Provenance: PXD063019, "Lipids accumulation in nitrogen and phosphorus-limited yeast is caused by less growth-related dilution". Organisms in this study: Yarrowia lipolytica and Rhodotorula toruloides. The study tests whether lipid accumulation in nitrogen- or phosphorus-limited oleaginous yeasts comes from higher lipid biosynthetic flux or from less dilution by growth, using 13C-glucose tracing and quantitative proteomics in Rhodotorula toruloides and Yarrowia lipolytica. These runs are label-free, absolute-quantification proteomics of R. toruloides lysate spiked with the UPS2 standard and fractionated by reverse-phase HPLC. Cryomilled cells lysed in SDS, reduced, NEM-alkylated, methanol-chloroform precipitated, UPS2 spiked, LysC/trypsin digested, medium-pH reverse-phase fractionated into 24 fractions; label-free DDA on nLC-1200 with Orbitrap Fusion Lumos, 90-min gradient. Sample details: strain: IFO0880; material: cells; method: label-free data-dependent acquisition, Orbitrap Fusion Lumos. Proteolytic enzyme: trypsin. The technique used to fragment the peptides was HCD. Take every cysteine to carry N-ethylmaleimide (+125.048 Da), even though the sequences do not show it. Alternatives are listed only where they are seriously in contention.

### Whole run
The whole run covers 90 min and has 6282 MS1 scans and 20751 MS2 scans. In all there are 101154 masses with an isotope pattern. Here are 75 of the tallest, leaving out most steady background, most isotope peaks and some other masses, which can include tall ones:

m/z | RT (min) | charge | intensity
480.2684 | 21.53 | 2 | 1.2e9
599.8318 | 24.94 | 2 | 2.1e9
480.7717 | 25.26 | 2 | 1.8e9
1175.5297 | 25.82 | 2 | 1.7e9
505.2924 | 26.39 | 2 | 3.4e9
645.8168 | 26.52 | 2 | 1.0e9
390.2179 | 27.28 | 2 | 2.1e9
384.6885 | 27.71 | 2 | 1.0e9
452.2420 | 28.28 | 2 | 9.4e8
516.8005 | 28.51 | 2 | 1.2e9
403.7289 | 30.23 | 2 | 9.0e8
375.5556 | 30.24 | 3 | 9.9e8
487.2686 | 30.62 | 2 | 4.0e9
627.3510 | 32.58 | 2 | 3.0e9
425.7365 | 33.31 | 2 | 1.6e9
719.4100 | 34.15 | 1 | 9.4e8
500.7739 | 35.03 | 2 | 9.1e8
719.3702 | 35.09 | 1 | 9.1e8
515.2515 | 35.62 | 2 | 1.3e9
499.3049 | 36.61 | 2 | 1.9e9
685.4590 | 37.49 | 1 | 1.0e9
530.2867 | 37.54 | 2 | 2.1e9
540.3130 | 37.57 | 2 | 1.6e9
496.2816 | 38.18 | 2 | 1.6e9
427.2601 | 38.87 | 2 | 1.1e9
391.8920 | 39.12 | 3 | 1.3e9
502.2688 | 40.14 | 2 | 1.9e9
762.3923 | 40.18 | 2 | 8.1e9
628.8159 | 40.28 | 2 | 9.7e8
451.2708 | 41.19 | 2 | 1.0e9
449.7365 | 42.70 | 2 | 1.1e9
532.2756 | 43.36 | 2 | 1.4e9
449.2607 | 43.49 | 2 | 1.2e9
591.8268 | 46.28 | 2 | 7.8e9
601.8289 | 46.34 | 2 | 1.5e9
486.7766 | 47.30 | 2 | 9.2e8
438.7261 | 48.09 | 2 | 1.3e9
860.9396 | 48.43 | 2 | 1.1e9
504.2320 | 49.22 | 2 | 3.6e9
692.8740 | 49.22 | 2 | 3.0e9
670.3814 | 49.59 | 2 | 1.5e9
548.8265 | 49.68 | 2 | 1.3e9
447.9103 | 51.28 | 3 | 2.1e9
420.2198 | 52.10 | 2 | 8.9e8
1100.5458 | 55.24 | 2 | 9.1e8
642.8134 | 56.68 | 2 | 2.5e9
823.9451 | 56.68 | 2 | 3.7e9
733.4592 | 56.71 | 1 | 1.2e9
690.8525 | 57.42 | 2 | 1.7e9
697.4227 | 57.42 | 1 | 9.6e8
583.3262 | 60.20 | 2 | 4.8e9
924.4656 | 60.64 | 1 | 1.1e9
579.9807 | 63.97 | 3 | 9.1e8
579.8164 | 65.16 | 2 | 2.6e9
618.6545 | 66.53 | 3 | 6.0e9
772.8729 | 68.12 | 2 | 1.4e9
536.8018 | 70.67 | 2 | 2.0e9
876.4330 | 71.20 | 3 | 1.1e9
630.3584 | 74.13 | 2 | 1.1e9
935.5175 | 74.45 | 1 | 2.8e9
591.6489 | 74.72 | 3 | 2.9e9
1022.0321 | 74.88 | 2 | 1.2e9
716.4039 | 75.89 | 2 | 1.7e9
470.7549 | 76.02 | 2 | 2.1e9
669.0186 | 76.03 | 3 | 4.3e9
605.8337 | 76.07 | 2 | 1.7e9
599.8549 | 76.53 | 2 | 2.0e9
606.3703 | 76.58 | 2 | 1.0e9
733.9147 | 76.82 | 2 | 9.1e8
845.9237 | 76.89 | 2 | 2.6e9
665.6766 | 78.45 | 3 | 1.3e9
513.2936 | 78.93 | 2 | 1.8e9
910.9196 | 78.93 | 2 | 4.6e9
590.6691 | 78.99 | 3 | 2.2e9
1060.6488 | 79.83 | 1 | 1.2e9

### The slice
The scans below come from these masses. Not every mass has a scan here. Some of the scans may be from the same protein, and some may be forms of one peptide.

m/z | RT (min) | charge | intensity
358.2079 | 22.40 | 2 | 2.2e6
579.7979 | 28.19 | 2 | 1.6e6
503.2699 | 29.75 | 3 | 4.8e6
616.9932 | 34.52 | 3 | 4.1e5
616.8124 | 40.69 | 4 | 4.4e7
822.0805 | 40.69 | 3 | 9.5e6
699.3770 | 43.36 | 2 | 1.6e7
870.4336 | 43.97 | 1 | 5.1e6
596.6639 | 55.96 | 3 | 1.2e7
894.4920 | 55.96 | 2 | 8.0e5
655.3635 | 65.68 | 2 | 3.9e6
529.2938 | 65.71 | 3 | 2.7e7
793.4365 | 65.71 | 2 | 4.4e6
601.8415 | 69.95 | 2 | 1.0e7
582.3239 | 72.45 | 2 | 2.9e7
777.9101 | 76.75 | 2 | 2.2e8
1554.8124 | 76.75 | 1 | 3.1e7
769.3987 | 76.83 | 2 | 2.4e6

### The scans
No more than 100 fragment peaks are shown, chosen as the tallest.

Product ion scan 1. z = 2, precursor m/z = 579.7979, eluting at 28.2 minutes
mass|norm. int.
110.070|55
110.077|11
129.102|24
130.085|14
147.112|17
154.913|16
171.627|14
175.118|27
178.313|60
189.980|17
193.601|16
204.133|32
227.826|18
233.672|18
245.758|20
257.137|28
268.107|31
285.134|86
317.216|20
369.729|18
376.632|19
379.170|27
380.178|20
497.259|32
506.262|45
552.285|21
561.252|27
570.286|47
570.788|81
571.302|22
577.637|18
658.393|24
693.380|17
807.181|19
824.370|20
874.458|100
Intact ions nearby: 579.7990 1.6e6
Likeliest peptide: FHTDAAQAIGK
ID confidence: 99%
Next best: none close
Source protein: cysteine desulfurase (FGENESH: predicted gene_4.213, A0A0K3CHA4)
Matched peaks: immonium H (110.070), y1-H2O (129.102), y1-NH3 (130.085), y1 (147.112), y2 (204.133), a2 (257.137), b2 (285.134), y3 (317.216), y10-H2O++ (497.259), y10++ (506.262), parent-H2O++ (570.788), b8-H2O (824.370), y9 (874.458)

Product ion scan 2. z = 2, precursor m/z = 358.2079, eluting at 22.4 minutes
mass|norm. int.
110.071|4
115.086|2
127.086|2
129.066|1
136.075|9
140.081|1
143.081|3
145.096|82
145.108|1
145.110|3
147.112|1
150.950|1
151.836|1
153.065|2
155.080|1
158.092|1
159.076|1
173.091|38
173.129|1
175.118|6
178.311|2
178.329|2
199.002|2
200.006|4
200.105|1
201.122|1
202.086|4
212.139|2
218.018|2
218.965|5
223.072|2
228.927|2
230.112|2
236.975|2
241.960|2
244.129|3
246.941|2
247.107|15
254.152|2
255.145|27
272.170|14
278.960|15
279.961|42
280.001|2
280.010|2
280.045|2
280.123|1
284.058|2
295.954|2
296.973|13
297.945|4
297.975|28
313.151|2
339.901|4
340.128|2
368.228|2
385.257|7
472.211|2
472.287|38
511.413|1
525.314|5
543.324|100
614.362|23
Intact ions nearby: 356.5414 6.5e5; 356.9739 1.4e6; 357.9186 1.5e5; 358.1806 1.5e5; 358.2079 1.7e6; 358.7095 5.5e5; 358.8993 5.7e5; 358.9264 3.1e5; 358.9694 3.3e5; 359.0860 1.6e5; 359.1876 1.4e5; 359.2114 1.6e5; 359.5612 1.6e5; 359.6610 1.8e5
Likeliest peptide: TAASLPR
ID confidence: 99%
Next best: none close
Source protein: Uncharacterized protein (AAT19DRAFT_16250, A0A2T0A656)
Matched peaks: int AA-CO (115.086), int AA (143.081), a2 (145.096), b2-H2O (155.080), y1-NH3 (158.092), int AS (159.076), b2 (173.091), int SL-CO (173.129), y1 (175.118), int SL (201.122), int AAS (230.112), b3 (244.129), y2-NH3 (255.145), y2 (272.170), b4-H2O (313.151), y3-NH3 (368.228), y3 (385.257), y4 (472.287), y5-H2O (525.314), y5 (543.324), y6 (614.362)

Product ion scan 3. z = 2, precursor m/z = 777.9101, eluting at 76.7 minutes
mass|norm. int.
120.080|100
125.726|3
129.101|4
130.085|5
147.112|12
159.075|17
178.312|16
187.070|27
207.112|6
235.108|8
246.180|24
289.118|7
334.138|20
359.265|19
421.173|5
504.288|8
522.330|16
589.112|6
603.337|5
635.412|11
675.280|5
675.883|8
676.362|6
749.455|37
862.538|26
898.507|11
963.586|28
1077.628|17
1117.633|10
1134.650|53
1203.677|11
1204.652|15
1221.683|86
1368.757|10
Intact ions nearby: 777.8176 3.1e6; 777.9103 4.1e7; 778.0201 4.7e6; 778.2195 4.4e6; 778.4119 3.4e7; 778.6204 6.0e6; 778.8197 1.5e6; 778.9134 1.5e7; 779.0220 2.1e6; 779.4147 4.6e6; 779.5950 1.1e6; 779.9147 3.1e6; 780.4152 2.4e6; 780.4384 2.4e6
Likeliest peptide: DAFSGNTINLYIVK
ID confidence: 99%
Next best: none close
Source protein: Proteasome subunit beta (AAT19DRAFT_9115, A0A2T0AJ44)
Matched peaks: immonium F (120.080), y1-H2O (129.101), y1-NH3 (130.085), y1 (147.112), a2 (159.075), b2 (187.070), int FS-CO (207.112), int FS (235.108), y2 (246.180), b3 (334.138), y3 (359.265), b4 (421.173), y4 (522.330), y5 (635.412), y12-NH3++ (676.362), y6 (749.455), y7 (862.538), y8 (963.586), y9 (1077.628), y10-NH3 (1117.633), y10 (1134.650), y11-H2O (1203.677), y11-NH3 (1204.652), y11 (1221.683), y12 (1368.757)

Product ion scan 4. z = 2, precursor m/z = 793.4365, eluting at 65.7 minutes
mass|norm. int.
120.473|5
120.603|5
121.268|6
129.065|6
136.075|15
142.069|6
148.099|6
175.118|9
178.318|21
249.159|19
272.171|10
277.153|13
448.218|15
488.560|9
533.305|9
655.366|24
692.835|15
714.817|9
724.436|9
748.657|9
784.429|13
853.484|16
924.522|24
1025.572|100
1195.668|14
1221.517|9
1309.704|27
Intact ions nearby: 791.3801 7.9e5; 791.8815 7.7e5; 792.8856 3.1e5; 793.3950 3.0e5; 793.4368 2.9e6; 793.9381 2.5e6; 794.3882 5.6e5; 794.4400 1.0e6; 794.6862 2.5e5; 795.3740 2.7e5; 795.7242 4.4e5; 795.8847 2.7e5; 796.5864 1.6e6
Likeliest peptide: LYNGITAELTHVVR
ID confidence: 99%
Next best: none close
Source protein: cysteine desulfurase (FGENESH: predicted gene_4.213, A0A0K3CHA4)
Matched peaks: immonium Y (136.075), y1 (175.118), a2 (249.159), b2 (277.153), b4 (448.218), y12++ (655.366), y6 (724.436), parent-H2O++ (784.429), y7 (853.484), y8 (924.522), y9 (1025.572), y11 (1195.668), y12 (1309.704)

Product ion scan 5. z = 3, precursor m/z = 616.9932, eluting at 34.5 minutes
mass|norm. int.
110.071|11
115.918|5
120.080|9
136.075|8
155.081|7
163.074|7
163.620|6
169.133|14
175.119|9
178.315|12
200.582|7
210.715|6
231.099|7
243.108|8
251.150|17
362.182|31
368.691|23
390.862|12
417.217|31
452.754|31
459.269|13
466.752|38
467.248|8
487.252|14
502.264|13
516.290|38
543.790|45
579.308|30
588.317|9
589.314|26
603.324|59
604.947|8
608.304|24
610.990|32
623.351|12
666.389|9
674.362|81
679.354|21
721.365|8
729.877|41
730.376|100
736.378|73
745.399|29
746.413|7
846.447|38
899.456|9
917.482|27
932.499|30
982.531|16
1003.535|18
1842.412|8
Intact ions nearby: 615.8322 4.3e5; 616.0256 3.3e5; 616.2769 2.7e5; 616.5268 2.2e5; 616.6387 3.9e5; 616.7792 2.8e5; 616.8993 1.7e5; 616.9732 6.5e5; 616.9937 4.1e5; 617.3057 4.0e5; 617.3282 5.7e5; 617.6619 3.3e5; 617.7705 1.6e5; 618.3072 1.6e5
Likeliest peptide: HLQTQAGPVATAASGGVGAR
ID confidence: 99%
Next best: none close
Source protein: Proteasome subunit beta (AAT19DRAFT_9115, A0A2T0AJ44)
Matched peaks: immonium H (110.071), int GP (155.081), y1 (175.119), b2 (251.150), b3-NH3 (362.182), b7++ (368.691), b8++ (417.217), y5 (459.269), b9++ (466.752), b10++ (502.264), y6 (516.290), b11-H2O++ (543.790), b12-H2O++ (579.308), b12++ (588.317), y7 (603.324), parent-H2O+++ (610.990), y8 (674.362), b6 (679.354), b7 (736.378), y9 (745.399), y10 (846.447), y11 (917.482), b9 (932.499), b10 (1003.535)

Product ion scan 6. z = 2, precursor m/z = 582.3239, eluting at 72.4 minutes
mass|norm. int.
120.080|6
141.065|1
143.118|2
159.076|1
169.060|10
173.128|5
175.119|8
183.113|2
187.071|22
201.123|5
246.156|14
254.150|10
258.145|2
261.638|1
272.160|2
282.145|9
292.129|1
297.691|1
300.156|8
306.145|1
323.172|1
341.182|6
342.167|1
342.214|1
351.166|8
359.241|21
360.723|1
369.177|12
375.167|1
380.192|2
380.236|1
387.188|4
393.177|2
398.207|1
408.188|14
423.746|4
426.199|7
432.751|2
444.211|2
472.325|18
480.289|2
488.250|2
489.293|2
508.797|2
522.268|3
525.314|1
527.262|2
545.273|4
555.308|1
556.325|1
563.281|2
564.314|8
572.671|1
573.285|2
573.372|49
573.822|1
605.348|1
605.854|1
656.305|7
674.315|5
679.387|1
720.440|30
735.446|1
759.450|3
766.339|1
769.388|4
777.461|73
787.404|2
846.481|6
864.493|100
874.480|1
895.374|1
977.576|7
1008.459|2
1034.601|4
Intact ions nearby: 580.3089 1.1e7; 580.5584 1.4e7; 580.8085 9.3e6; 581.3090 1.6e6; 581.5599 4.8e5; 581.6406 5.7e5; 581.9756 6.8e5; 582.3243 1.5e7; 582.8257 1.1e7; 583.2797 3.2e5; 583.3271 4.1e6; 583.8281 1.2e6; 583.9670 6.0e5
Likeliest peptide: EGLSGFTILAR
ID confidence: 99%
Next best: none close
Source protein: Uncharacterized protein (AAT19DRAFT_16250, A0A2T0A656)
Matched peaks: immonium F (120.080), a2 (159.076), b2-H2O (169.060), int LS-CO (173.128), y1 (175.119), int LS-H2O (183.113), b2 (187.071), int LS (201.123), y2 (246.156), int GLS (258.145), a3 (272.160), b3-H2O (282.145), int SGF (292.129), b3 (300.156), int GFT (306.145), y3-NH3 (342.214), y3 (359.241), y6++ (360.723), b4-H2O (369.177), b4 (387.188), int SGFT (393.177), y8-H2O++ (423.746), b5-H2O (426.199), y8++ (432.751), b5 (444.211), y4 (472.325), y9-H2O++ (480.289), y9++ (489.293), y10-H2O++ (508.797), y5 (573.372), b7-H2O (674.315), y6 (720.440), y7-H2O (759.450), y7 (777.461), b8-H2O (787.404), y8-H2O (846.481), y8 (864.493), y9 (977.576), y10 (1034.601)
Apparently also in the isolation window: KLPWPILEDEPSYR [z=3] - y4 (522.268), y6 (766.339), y7 (895.374), y8 (1008.459)

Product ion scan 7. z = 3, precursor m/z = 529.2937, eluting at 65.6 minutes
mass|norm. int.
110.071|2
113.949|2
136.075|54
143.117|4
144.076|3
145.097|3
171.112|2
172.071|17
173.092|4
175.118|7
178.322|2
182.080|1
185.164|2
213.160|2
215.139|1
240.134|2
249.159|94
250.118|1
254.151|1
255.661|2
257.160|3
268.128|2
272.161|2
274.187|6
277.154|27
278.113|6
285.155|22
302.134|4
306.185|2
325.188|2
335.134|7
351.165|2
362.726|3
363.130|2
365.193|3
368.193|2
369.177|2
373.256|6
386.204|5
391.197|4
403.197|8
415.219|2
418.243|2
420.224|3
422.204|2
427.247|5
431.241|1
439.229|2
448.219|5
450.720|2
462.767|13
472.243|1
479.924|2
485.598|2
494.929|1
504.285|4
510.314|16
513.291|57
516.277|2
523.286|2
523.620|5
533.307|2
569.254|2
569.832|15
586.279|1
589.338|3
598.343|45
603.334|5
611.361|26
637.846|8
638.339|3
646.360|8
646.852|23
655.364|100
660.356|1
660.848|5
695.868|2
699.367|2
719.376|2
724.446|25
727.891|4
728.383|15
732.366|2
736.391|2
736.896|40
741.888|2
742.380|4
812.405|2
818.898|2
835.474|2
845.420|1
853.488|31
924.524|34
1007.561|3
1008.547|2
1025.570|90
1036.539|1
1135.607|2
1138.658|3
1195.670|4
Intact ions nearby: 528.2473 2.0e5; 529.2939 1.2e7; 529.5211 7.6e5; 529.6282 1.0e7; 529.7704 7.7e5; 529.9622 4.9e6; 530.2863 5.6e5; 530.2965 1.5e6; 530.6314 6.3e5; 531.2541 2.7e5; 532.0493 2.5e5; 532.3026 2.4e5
The same neutral mass as scan 4, in a different charge state and at about the same time. Recurring here: that scan's b4, y1, y6, y7, y8, y9, y11 and y12++.
Likeliest peptide: LYNGITAELTHVVR
ID confidence: 99%
Next best: none close
Source protein: cysteine desulfurase (FGENESH: predicted gene_4.213, A0A0K3CHA4)
Matched peaks: immonium H (110.071), immonium Y (136.075), int GI-CO (143.117), int NG-CO (144.076), int TA-CO (145.097), int GI (171.112), int NG (172.071), int TA (173.092), y1 (175.118), int IT (215.139), a2 (249.159), int YN-CO (250.118), int GIT-H2O (254.151), y4++ (255.661), y2-NH3 (257.160), int GIT (272.161), y2 (274.187), b2 (277.154), int YN (278.113), int NGI (285.155), int TAE (302.134), y5++ (306.185), int YNG (335.134), y6++ (362.726), y3 (373.256), int NGIT (386.204), b3 (391.197), int ITAE (415.219), y7-H2O++ (418.243), a4 (420.224), y7++ (427.247), b4 (448.219), y8++ (462.767), y9-H2O++ (504.285), y4 (510.314), y9++ (513.291), parent-H2O+++ (523.286), parent-NH3+++ (523.620), y10++ (569.832), y11-H2O++ (589.338), y11++ (598.343), y5 (611.361), y12-H2O++ (646.360), y12-NH3++ (646.852), y12++ (655.364), y6 (724.446), y13-H2O++ (727.891), y13-NH3++ (728.383), y13++ (736.896), y7-H2O (835.474), y7 (853.488), y8 (924.524), y9-H2O (1007.561), y9-NH3 (1008.547), y9 (1025.570), y10 (1138.658), y11 (1195.670)

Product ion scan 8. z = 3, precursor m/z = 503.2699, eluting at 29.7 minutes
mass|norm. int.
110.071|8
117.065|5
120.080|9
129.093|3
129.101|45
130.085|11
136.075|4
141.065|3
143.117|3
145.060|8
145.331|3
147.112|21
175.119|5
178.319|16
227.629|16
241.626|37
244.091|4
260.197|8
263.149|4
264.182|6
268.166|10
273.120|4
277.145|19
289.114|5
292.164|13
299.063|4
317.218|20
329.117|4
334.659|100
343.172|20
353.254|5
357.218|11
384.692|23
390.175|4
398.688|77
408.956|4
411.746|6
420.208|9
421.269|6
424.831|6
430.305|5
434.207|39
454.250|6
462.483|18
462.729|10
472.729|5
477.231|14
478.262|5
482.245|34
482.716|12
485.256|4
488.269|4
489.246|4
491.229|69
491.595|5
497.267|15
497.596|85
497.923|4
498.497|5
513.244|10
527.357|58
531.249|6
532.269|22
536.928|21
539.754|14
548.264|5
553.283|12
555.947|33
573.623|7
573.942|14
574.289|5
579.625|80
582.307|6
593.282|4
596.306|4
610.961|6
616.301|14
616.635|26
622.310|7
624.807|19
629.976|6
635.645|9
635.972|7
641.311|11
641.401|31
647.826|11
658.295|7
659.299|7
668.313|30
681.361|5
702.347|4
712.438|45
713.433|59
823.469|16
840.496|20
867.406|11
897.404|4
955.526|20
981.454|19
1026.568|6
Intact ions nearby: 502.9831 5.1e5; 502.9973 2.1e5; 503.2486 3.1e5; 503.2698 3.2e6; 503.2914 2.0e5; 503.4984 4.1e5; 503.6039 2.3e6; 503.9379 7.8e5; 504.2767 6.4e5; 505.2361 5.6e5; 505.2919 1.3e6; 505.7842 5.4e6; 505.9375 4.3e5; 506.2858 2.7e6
Likeliest peptide: SRTHADQANPLGLK
ID confidence: 99%
Next best: none close
Source protein: JmjC domain-containing protein (FGENESH: predicted gene_5.504, A0A0K3CDV1)
Matched peaks: immonium H (110.071), y1-H2O (129.101), y1-NH3 (130.085), y1 (147.112), b4++ (241.626), int DQ (244.091), y2 (260.197), y5++ (264.182), int PLG (268.166), b5++ (277.145), y3 (317.218), b6++ (334.659), b7-NH3++ (390.175), b7++ (398.688), y4 (430.305), b8++ (434.207), a4 (454.250), y9++ (478.262), b4 (482.245), b9-NH3++ (482.716), b9++ (491.229), parent-H2O+++ (497.267), parent-NH3+++ (497.596), y5 (527.357), b10-NH3++ (531.249), b10++ (539.754), b5 (553.283), y11++ (582.307), b11++ (596.306), b12-NH3++ (616.301), b12++ (624.807), y6 (641.401), b6 (668.313), b13++ (681.361), y7 (712.438), y8-NH3 (823.469), y8 (840.496), b8 (867.406), y9 (955.526), b9 (981.454), y10 (1026.568)

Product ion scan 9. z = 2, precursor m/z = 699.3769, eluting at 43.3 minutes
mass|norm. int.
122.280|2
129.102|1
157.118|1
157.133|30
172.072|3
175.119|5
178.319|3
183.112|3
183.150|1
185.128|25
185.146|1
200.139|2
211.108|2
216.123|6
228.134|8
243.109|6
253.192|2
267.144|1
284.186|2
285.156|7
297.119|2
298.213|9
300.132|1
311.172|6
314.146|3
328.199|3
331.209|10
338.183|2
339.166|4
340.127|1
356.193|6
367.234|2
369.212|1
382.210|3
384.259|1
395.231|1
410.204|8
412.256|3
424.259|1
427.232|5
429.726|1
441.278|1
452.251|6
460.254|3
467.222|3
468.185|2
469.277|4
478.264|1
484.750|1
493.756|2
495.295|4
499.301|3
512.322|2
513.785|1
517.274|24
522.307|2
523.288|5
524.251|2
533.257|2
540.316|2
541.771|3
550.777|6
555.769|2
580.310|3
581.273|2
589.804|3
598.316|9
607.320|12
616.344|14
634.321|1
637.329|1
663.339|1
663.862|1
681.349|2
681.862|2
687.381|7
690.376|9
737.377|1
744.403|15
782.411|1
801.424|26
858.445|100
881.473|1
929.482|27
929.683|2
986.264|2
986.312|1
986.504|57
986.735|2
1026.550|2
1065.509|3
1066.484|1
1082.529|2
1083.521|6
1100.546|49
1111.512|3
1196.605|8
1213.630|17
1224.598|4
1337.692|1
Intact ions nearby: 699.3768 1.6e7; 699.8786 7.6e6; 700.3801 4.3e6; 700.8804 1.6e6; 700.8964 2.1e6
Likeliest peptide: AILNGAGGGAVGEGVR
ID confidence: 99%
Next best: none close
Source protein: Uncharacterized protein (AAT19DRAFT_14568, A0A2T0A877)
Matched peaks: a2 (157.133), int NG (172.072), y1 (175.119), b2 (185.128), int LN-CO (200.139), int LN (228.134), int NGA (243.109), int LNG (285.156), b3 (298.213), int NGAG (300.132), y3 (331.209), int LNGA (356.193), a4 (384.259), b4-NH3 (395.231), b4 (412.256), y10++ (429.726), b5-NH3 (452.251), y4 (460.254), b5 (469.277), y12-H2O++ (484.750), y12++ (493.756), a6 (512.322), y5 (517.274), b6-H2O (522.307), b6-NH3 (523.288), b6 (540.316), y13-H2O++ (541.771), y13++ (550.777), b7-NH3 (580.310), y14-H2O++ (598.316), y14++ (607.320), y6 (616.344), b8-NH3 (637.329), y15++ (663.862), y7 (687.381), parent-H2O++ (690.376), y8 (744.403), b10 (782.411), y9 (801.424), y10 (858.445), y11 (929.482), y12 (986.504), y13-H2O (1082.529), y13-NH3 (1083.521), y13 (1100.546), y14-NH3 (1196.605), y14 (1213.630)

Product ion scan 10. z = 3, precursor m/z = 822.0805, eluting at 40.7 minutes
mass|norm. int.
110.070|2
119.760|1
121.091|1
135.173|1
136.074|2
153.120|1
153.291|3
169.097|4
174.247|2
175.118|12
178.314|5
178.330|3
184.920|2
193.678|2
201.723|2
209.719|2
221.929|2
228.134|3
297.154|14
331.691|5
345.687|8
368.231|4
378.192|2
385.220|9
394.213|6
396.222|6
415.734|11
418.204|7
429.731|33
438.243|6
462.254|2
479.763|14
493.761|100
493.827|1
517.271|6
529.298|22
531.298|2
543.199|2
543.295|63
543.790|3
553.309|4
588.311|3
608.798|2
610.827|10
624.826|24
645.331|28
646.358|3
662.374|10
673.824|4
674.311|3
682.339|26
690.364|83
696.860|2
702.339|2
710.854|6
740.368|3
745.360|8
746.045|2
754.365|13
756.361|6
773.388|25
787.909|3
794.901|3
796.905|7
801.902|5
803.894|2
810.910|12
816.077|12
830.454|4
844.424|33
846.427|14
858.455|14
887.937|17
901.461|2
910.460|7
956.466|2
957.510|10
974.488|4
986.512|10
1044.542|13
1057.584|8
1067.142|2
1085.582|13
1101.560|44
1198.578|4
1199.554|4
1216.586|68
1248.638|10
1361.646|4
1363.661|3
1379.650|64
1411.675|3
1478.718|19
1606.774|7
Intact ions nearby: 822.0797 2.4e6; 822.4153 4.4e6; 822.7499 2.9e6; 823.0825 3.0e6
Likeliest peptide: LDRPAHPAQVYN(deam)GSLAQGAVQDR
ID confidence: 99%
Next best: none close
Source protein: Endonuclease (FGENESH: predicted gene_4.108, A0A0K3CH10)
Matched peaks: immonium H (110.070), immonium Y (136.074), int PA (169.097), y1 (175.118), int QV (228.134), int PAQ (297.154), b6++ (345.687), y7-H2O++ (378.192), b3 (385.220), b7++ (394.213), int PAQV (396.222), y3 (418.204), b8++ (429.731), int RPAH (462.254), b9++ (493.761), y4 (517.271), b10++ (543.295), b5 (553.309), y5 (588.311), y12++ (608.798), b11++ (624.826), y6 (645.331), a6 (662.374), b12-NH3++ (673.824), int PAQVYN(deam) (674.311), b12++ (682.339), b6 (690.364), b13-NH3++ (702.339), b13++ (710.854), b14-H2O++ (745.360), y21+++ (746.045), b14++ (754.365), y7-NH3 (756.361), y7 (773.388), b15-H2O++ (801.902), y15++ (803.894), b15++ (810.910), parent-H2O+++ (816.077), y8 (844.424), b16++ (846.427), b8 (858.455), y17++ (887.937), b17++ (910.460), y18++ (956.466), y9 (957.510), b19++ (974.488), b9 (986.512), y10 (1044.542), a10 (1057.584), b10 (1085.582), y11 (1101.560), y12-H2O (1198.578), y12-NH3 (1199.554), y12 (1216.586), b11 (1248.638), y13-H2O (1361.646), b12 (1363.661), y13 (1379.650), y14 (1478.718), y15 (1606.774)

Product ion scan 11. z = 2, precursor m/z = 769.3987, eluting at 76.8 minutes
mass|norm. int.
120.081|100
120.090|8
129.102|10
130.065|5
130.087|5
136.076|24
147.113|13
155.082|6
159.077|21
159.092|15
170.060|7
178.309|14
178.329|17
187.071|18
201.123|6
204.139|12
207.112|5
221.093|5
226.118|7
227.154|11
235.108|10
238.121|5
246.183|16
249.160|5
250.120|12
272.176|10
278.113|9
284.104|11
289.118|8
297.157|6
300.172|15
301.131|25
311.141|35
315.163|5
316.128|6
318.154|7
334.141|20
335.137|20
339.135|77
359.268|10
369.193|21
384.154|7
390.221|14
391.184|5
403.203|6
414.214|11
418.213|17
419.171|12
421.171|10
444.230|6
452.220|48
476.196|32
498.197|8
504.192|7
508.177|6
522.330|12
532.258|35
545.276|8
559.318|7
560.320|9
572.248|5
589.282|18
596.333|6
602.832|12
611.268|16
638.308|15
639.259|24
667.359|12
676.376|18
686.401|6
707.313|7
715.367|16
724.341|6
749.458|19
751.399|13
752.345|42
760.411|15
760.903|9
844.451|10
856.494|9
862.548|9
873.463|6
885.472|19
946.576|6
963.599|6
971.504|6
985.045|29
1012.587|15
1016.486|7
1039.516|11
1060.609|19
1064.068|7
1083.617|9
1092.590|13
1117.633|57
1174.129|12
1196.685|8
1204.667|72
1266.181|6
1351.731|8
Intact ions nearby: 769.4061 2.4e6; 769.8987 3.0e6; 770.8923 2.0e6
Against scan 3, the neutral mass is about 17.02 Da lighter. Shared peaks include that scan's b4, y1, y2, y3, y4, y6, y7 and y8. Moved by the same mass: that scan's y9 to 1060.609, y10 to 1117.633, y11 to 1204.667, y12 to 1351.731.
Likeliest peptide: DAFSGN(-nh3)TINLYIVK
ID confidence: 75%
Next best: none close
Source protein: Proteasome subunit beta (AAT19DRAFT_9115, A0A2T0AJ44), if the peptide is right
Matched peaks: immonium F (120.081), y1-H2O (129.102), y1-NH3 (130.087), immonium Y (136.076), y1 (147.113), a2 (159.077), b2 (187.071), y2 (246.183), b3-H2O (316.128), b3 (334.141), y3 (359.268), b4 (421.171), y4 (522.330), y10++ (559.318), y11++ (602.832), y12-H2O++ (667.359), y12++ (676.376), y6 (749.458), y7 (862.548), y8-NH3 (946.576), y8 (963.599), b10 (1016.486), y9 (1060.609), y10 (1117.633), y11 (1204.667), y12 (1351.731)

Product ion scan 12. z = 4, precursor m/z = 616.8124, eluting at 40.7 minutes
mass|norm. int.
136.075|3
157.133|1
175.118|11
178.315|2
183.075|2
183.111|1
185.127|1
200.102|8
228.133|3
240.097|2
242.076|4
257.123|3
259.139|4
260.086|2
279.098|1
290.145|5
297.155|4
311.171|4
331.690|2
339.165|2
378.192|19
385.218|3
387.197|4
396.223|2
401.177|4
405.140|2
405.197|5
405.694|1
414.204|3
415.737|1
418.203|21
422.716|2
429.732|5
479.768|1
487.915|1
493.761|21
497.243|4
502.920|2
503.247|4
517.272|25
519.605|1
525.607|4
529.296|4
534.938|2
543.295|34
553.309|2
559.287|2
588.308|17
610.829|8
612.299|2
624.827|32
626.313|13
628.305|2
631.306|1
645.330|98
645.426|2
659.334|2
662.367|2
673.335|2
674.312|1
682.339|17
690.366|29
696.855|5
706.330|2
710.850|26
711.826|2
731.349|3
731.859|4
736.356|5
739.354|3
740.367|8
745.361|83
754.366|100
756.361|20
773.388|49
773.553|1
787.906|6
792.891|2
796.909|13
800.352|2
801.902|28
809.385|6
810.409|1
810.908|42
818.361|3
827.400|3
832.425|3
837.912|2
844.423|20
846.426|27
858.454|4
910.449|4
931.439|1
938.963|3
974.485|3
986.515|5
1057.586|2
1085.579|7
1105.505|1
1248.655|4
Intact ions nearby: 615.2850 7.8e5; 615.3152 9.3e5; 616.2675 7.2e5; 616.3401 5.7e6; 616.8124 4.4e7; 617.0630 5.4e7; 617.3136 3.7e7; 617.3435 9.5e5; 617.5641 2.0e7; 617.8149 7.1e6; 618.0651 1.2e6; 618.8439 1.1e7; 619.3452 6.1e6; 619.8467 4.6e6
Same neutral mass as scan 10, at another charge and at about the same time. Shared peaks include scan 10's b19++, y1, y3, y4, y5, y6, y7 and y8.
Likeliest peptide: LDRPAHPAQVYN(deam)GSLAQGAVQDR
ID confidence: 99%
Next best: none close
Source protein: Endonuclease (FGENESH: predicted gene_4.108, A0A0K3CH10)
Matched peaks: immonium Y (136.075), int LA-CO (157.133), y1 (175.118), int LA (185.127), int AQ (200.102), int QV (228.133), int N(deam)GS-H2O (242.076), int AQG (257.123), y4++ (259.139), int N(deam)GS (260.086), int YN(deam) (279.098), y2 (290.145), int PAQ (297.155), y7-H2O++ (378.192), b3 (385.218), y7++ (387.197), int PAQV (396.223), y3-NH3 (401.177), y8-NH3++ (414.204), y3 (418.203), y8++ (422.716), b8++ (429.732), b9++ (493.761), b14+++ (503.247), y4 (517.272), b10++ (543.295), b5 (553.309), int PAQVY (559.287), y5 (588.308), b11++ (624.827), b18+++ (626.313), y6-NH3 (628.305), y6 (645.330), a6 (662.367), b6-NH3 (673.335), int PAQVYN(deam) (674.312), b12++ (682.339), b6 (690.366), b13++ (710.850), y14-NH3++ (731.349), b14-H2O++ (745.361), b14++ (754.366), y7-NH3 (756.361), y7 (773.388), b15-H2O++ (801.902), b15++ (810.908), y8-NH3 (827.400), b16-NH3++ (837.912), y8 (844.423), b16++ (846.426), b8 (858.454), b17++ (910.449), b18++ (938.963), b19++ (974.485), b9 (986.515), a10 (1057.586), b10 (1085.579), b11 (1248.655)

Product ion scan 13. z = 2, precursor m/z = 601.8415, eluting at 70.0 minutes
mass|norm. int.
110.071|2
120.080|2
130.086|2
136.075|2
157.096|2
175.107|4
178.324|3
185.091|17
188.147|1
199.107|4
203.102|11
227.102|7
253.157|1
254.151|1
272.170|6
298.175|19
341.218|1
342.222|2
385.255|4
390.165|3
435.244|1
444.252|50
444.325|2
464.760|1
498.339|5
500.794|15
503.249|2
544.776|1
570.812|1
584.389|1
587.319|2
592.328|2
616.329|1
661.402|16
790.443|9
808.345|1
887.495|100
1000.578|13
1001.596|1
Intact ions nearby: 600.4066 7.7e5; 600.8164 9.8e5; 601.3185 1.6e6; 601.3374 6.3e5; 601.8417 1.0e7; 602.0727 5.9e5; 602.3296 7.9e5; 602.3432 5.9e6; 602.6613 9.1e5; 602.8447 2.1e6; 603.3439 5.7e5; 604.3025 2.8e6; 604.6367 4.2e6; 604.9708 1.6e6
Likeliest peptide: TTLPEYLLPR
ID confidence: 99%
Next best: none close
Source protein: 18S rRNA factor 2 (FGENESH: predicted gene_5.554, A0A0K3CDZ2)
Matched peaks: immonium Y (136.075), a2 (175.107), b2-H2O (185.091), int PE-CO (199.107), b2 (203.102), int PE (227.102), y2 (272.170), b3-H2O (298.175), y3 (385.255), int PEY (390.165), y7-H2O++ (435.244), y7++ (444.252), y4 (498.339), y8++ (500.794), int LPEY (503.249), int PEYLL (616.329), y5 (661.402), y6 (790.443), y7 (887.495), y8 (1000.578)

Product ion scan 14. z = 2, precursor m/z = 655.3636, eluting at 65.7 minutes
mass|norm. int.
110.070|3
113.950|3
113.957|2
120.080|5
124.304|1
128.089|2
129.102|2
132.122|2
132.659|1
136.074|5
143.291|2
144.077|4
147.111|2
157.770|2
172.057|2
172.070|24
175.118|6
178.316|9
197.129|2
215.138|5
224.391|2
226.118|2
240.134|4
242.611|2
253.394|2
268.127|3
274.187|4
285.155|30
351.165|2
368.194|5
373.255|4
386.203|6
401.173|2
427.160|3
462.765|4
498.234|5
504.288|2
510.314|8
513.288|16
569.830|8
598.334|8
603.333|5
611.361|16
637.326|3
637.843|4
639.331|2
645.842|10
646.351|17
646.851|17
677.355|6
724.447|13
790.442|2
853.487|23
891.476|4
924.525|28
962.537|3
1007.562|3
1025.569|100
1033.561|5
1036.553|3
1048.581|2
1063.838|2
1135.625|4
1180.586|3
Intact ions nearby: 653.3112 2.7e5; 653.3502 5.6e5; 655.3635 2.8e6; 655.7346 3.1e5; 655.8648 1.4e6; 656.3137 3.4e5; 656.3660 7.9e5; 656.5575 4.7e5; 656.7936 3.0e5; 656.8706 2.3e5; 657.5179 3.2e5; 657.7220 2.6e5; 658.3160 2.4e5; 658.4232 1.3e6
Relative to scan 4, this peptide measures about 276.15 Da lighter. Shared peaks include that scan's y1, y6, y7, y8 and y9. Moved by the same mass: scan 4's b4 to 172.070 (b2 here).
Likeliest peptide: NGITAELTHVVR
ID confidence: 99%
Next best: none close
Source protein: cysteine desulfurase (FGENESH: predicted gene_4.213, A0A0K3CHA4)
Matched peaks: immonium H (110.070), a2 (144.077), b2 (172.070), y1 (175.118), int IT-H2O (197.129), int IT (215.138), b3-NH3 (268.127), y2 (274.187), b3 (285.155), b4-H2O (368.194), y3 (373.255), b4 (386.203), y8++ (462.765), y9-H2O++ (504.288), y4 (510.314), y9++ (513.288), y10++ (569.830), y5 (611.361), parent-H2O++ (646.351), parent-NH3++ (646.851), y6 (724.447), y7 (853.487), y8 (924.525), y9-H2O (1007.562), y9 (1025.569)

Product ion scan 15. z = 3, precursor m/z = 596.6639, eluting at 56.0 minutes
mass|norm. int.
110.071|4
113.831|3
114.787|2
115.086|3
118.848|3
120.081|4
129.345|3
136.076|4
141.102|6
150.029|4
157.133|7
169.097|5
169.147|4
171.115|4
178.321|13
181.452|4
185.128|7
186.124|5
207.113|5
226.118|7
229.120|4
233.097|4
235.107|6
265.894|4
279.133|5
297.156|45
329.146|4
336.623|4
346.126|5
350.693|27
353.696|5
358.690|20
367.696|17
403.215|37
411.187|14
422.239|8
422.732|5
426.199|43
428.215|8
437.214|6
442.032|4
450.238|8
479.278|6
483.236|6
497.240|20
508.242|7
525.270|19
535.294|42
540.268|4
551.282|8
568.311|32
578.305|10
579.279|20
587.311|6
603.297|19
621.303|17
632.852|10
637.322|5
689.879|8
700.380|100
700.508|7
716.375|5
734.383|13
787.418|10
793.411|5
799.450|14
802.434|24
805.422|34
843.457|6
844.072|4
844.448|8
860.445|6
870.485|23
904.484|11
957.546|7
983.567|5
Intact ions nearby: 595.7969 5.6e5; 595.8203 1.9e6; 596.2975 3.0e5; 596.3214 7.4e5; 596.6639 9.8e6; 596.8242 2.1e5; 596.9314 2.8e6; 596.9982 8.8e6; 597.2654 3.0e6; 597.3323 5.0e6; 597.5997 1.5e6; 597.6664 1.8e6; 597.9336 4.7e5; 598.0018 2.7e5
Likeliest peptide: IAPQGGPPSIAVPTHFAK
ID confidence: 90%
Next best: none close
Source protein: Endonuclease (FGENESH: predicted gene_4.108, A0A0K3CH10)
Matched peaks: immonium H (110.071), immonium F (120.081), a2 (157.133), b2 (185.128), int APQ (297.156), y6++ (350.693), int PQGGP (437.214), b5-NH3 (450.238), int PTHF (483.236), y16+++ (535.294), y12++ (632.852), y14++ (689.879), y6 (700.380), b9-H2O (787.418), y7 (799.450), y16++ (802.434), b9 (805.422), y8 (870.485), y9 (983.567)

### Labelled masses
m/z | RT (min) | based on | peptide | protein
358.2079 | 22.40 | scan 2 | TAASLPR | Uncharacterized protein (A0A2T0A656)
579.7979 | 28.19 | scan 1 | FHTDAAQAIGK | cysteine desulfurase (A0A0K3CHA4)
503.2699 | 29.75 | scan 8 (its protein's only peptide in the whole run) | SRTHADQANPLGLK | JmjC domain-containing protein (A0A0K3CDV1) (rests on one peptide)
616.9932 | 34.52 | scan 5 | HLQTQAGPVATAASGGVGAR | Proteasome subunit beta (A0A2T0AJ44)
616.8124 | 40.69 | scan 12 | LDRPAHPAQVYN(deam)GSLAQGAVQDR | Endonuclease (A0A0K3CH10)
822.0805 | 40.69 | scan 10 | LDRPAHPAQVYN(deam)GSLAQGAVQDR | Endonuclease (A0A0K3CH10)
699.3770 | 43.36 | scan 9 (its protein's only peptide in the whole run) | AILNGAGGGAVGEGVR | Uncharacterized protein (A0A2T0A877) (rests on one peptide)
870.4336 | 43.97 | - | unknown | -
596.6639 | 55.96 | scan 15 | IAPQGGPPSIAVPTHFAK | Endonuclease (A0A0K3CH10)
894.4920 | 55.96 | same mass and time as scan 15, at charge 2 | IAPQGGPPSIAVPTHFAK | Endonuclease (A0A0K3CH10)
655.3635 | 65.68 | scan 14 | NGITAELTHVVR | cysteine desulfurase (A0A0K3CHA4)
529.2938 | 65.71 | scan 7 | LYNGITAELTHVVR | cysteine desulfurase (A0A0K3CHA4)
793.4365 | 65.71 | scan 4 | LYNGITAELTHVVR | cysteine desulfurase (A0A0K3CHA4)
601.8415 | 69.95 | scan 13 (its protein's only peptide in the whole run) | TTLPEYLLPR | 18S rRNA factor 2 (A0A0K3CDZ2) (rests on one peptide)
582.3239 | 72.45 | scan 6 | EGLSGFTILAR | Uncharacterized protein (A0A2T0A656)
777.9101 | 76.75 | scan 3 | DAFSGNTINLYIVK | Proteasome subunit beta (A0A2T0AJ44)
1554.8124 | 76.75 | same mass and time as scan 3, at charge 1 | DAFSGNTINLYIVK | Proteasome subunit beta (A0A2T0AJ44)
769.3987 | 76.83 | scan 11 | DAFSGN(-nh3)TINLYIVK (uncertain) | Proteasome subunit beta (A0A2T0AJ44), if the peptide is right

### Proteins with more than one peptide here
- Scans 1, 4, 7 and 14: 3 peptides of cysteine desulfurase (FGENESH: predicted gene_4.213, A0A0K3CHA4). These scans cover residues 297-307 and 397-410 of its 524 residues.
- Scans 2 and 6: 2 peptides of Uncharacterized protein (AAT19DRAFT_16250, A0A2T0A656). These scans cover residues 336-342 and 349-359 of its 851 residues.
- Scans 3 and 5: 2 peptides of Proteasome subunit beta (AAT19DRAFT_9115, A0A2T0AJ44). These scans cover residues 248-261 and 286-305 of its 306 residues. Scan 11 may belong here too.
- Scans 10, 12 and 15: 2 peptides of Endonuclease (FGENESH: predicted gene_4.108, A0A0K3CH10). These scans cover residues 53-75 and 234-251 of its 360 residues.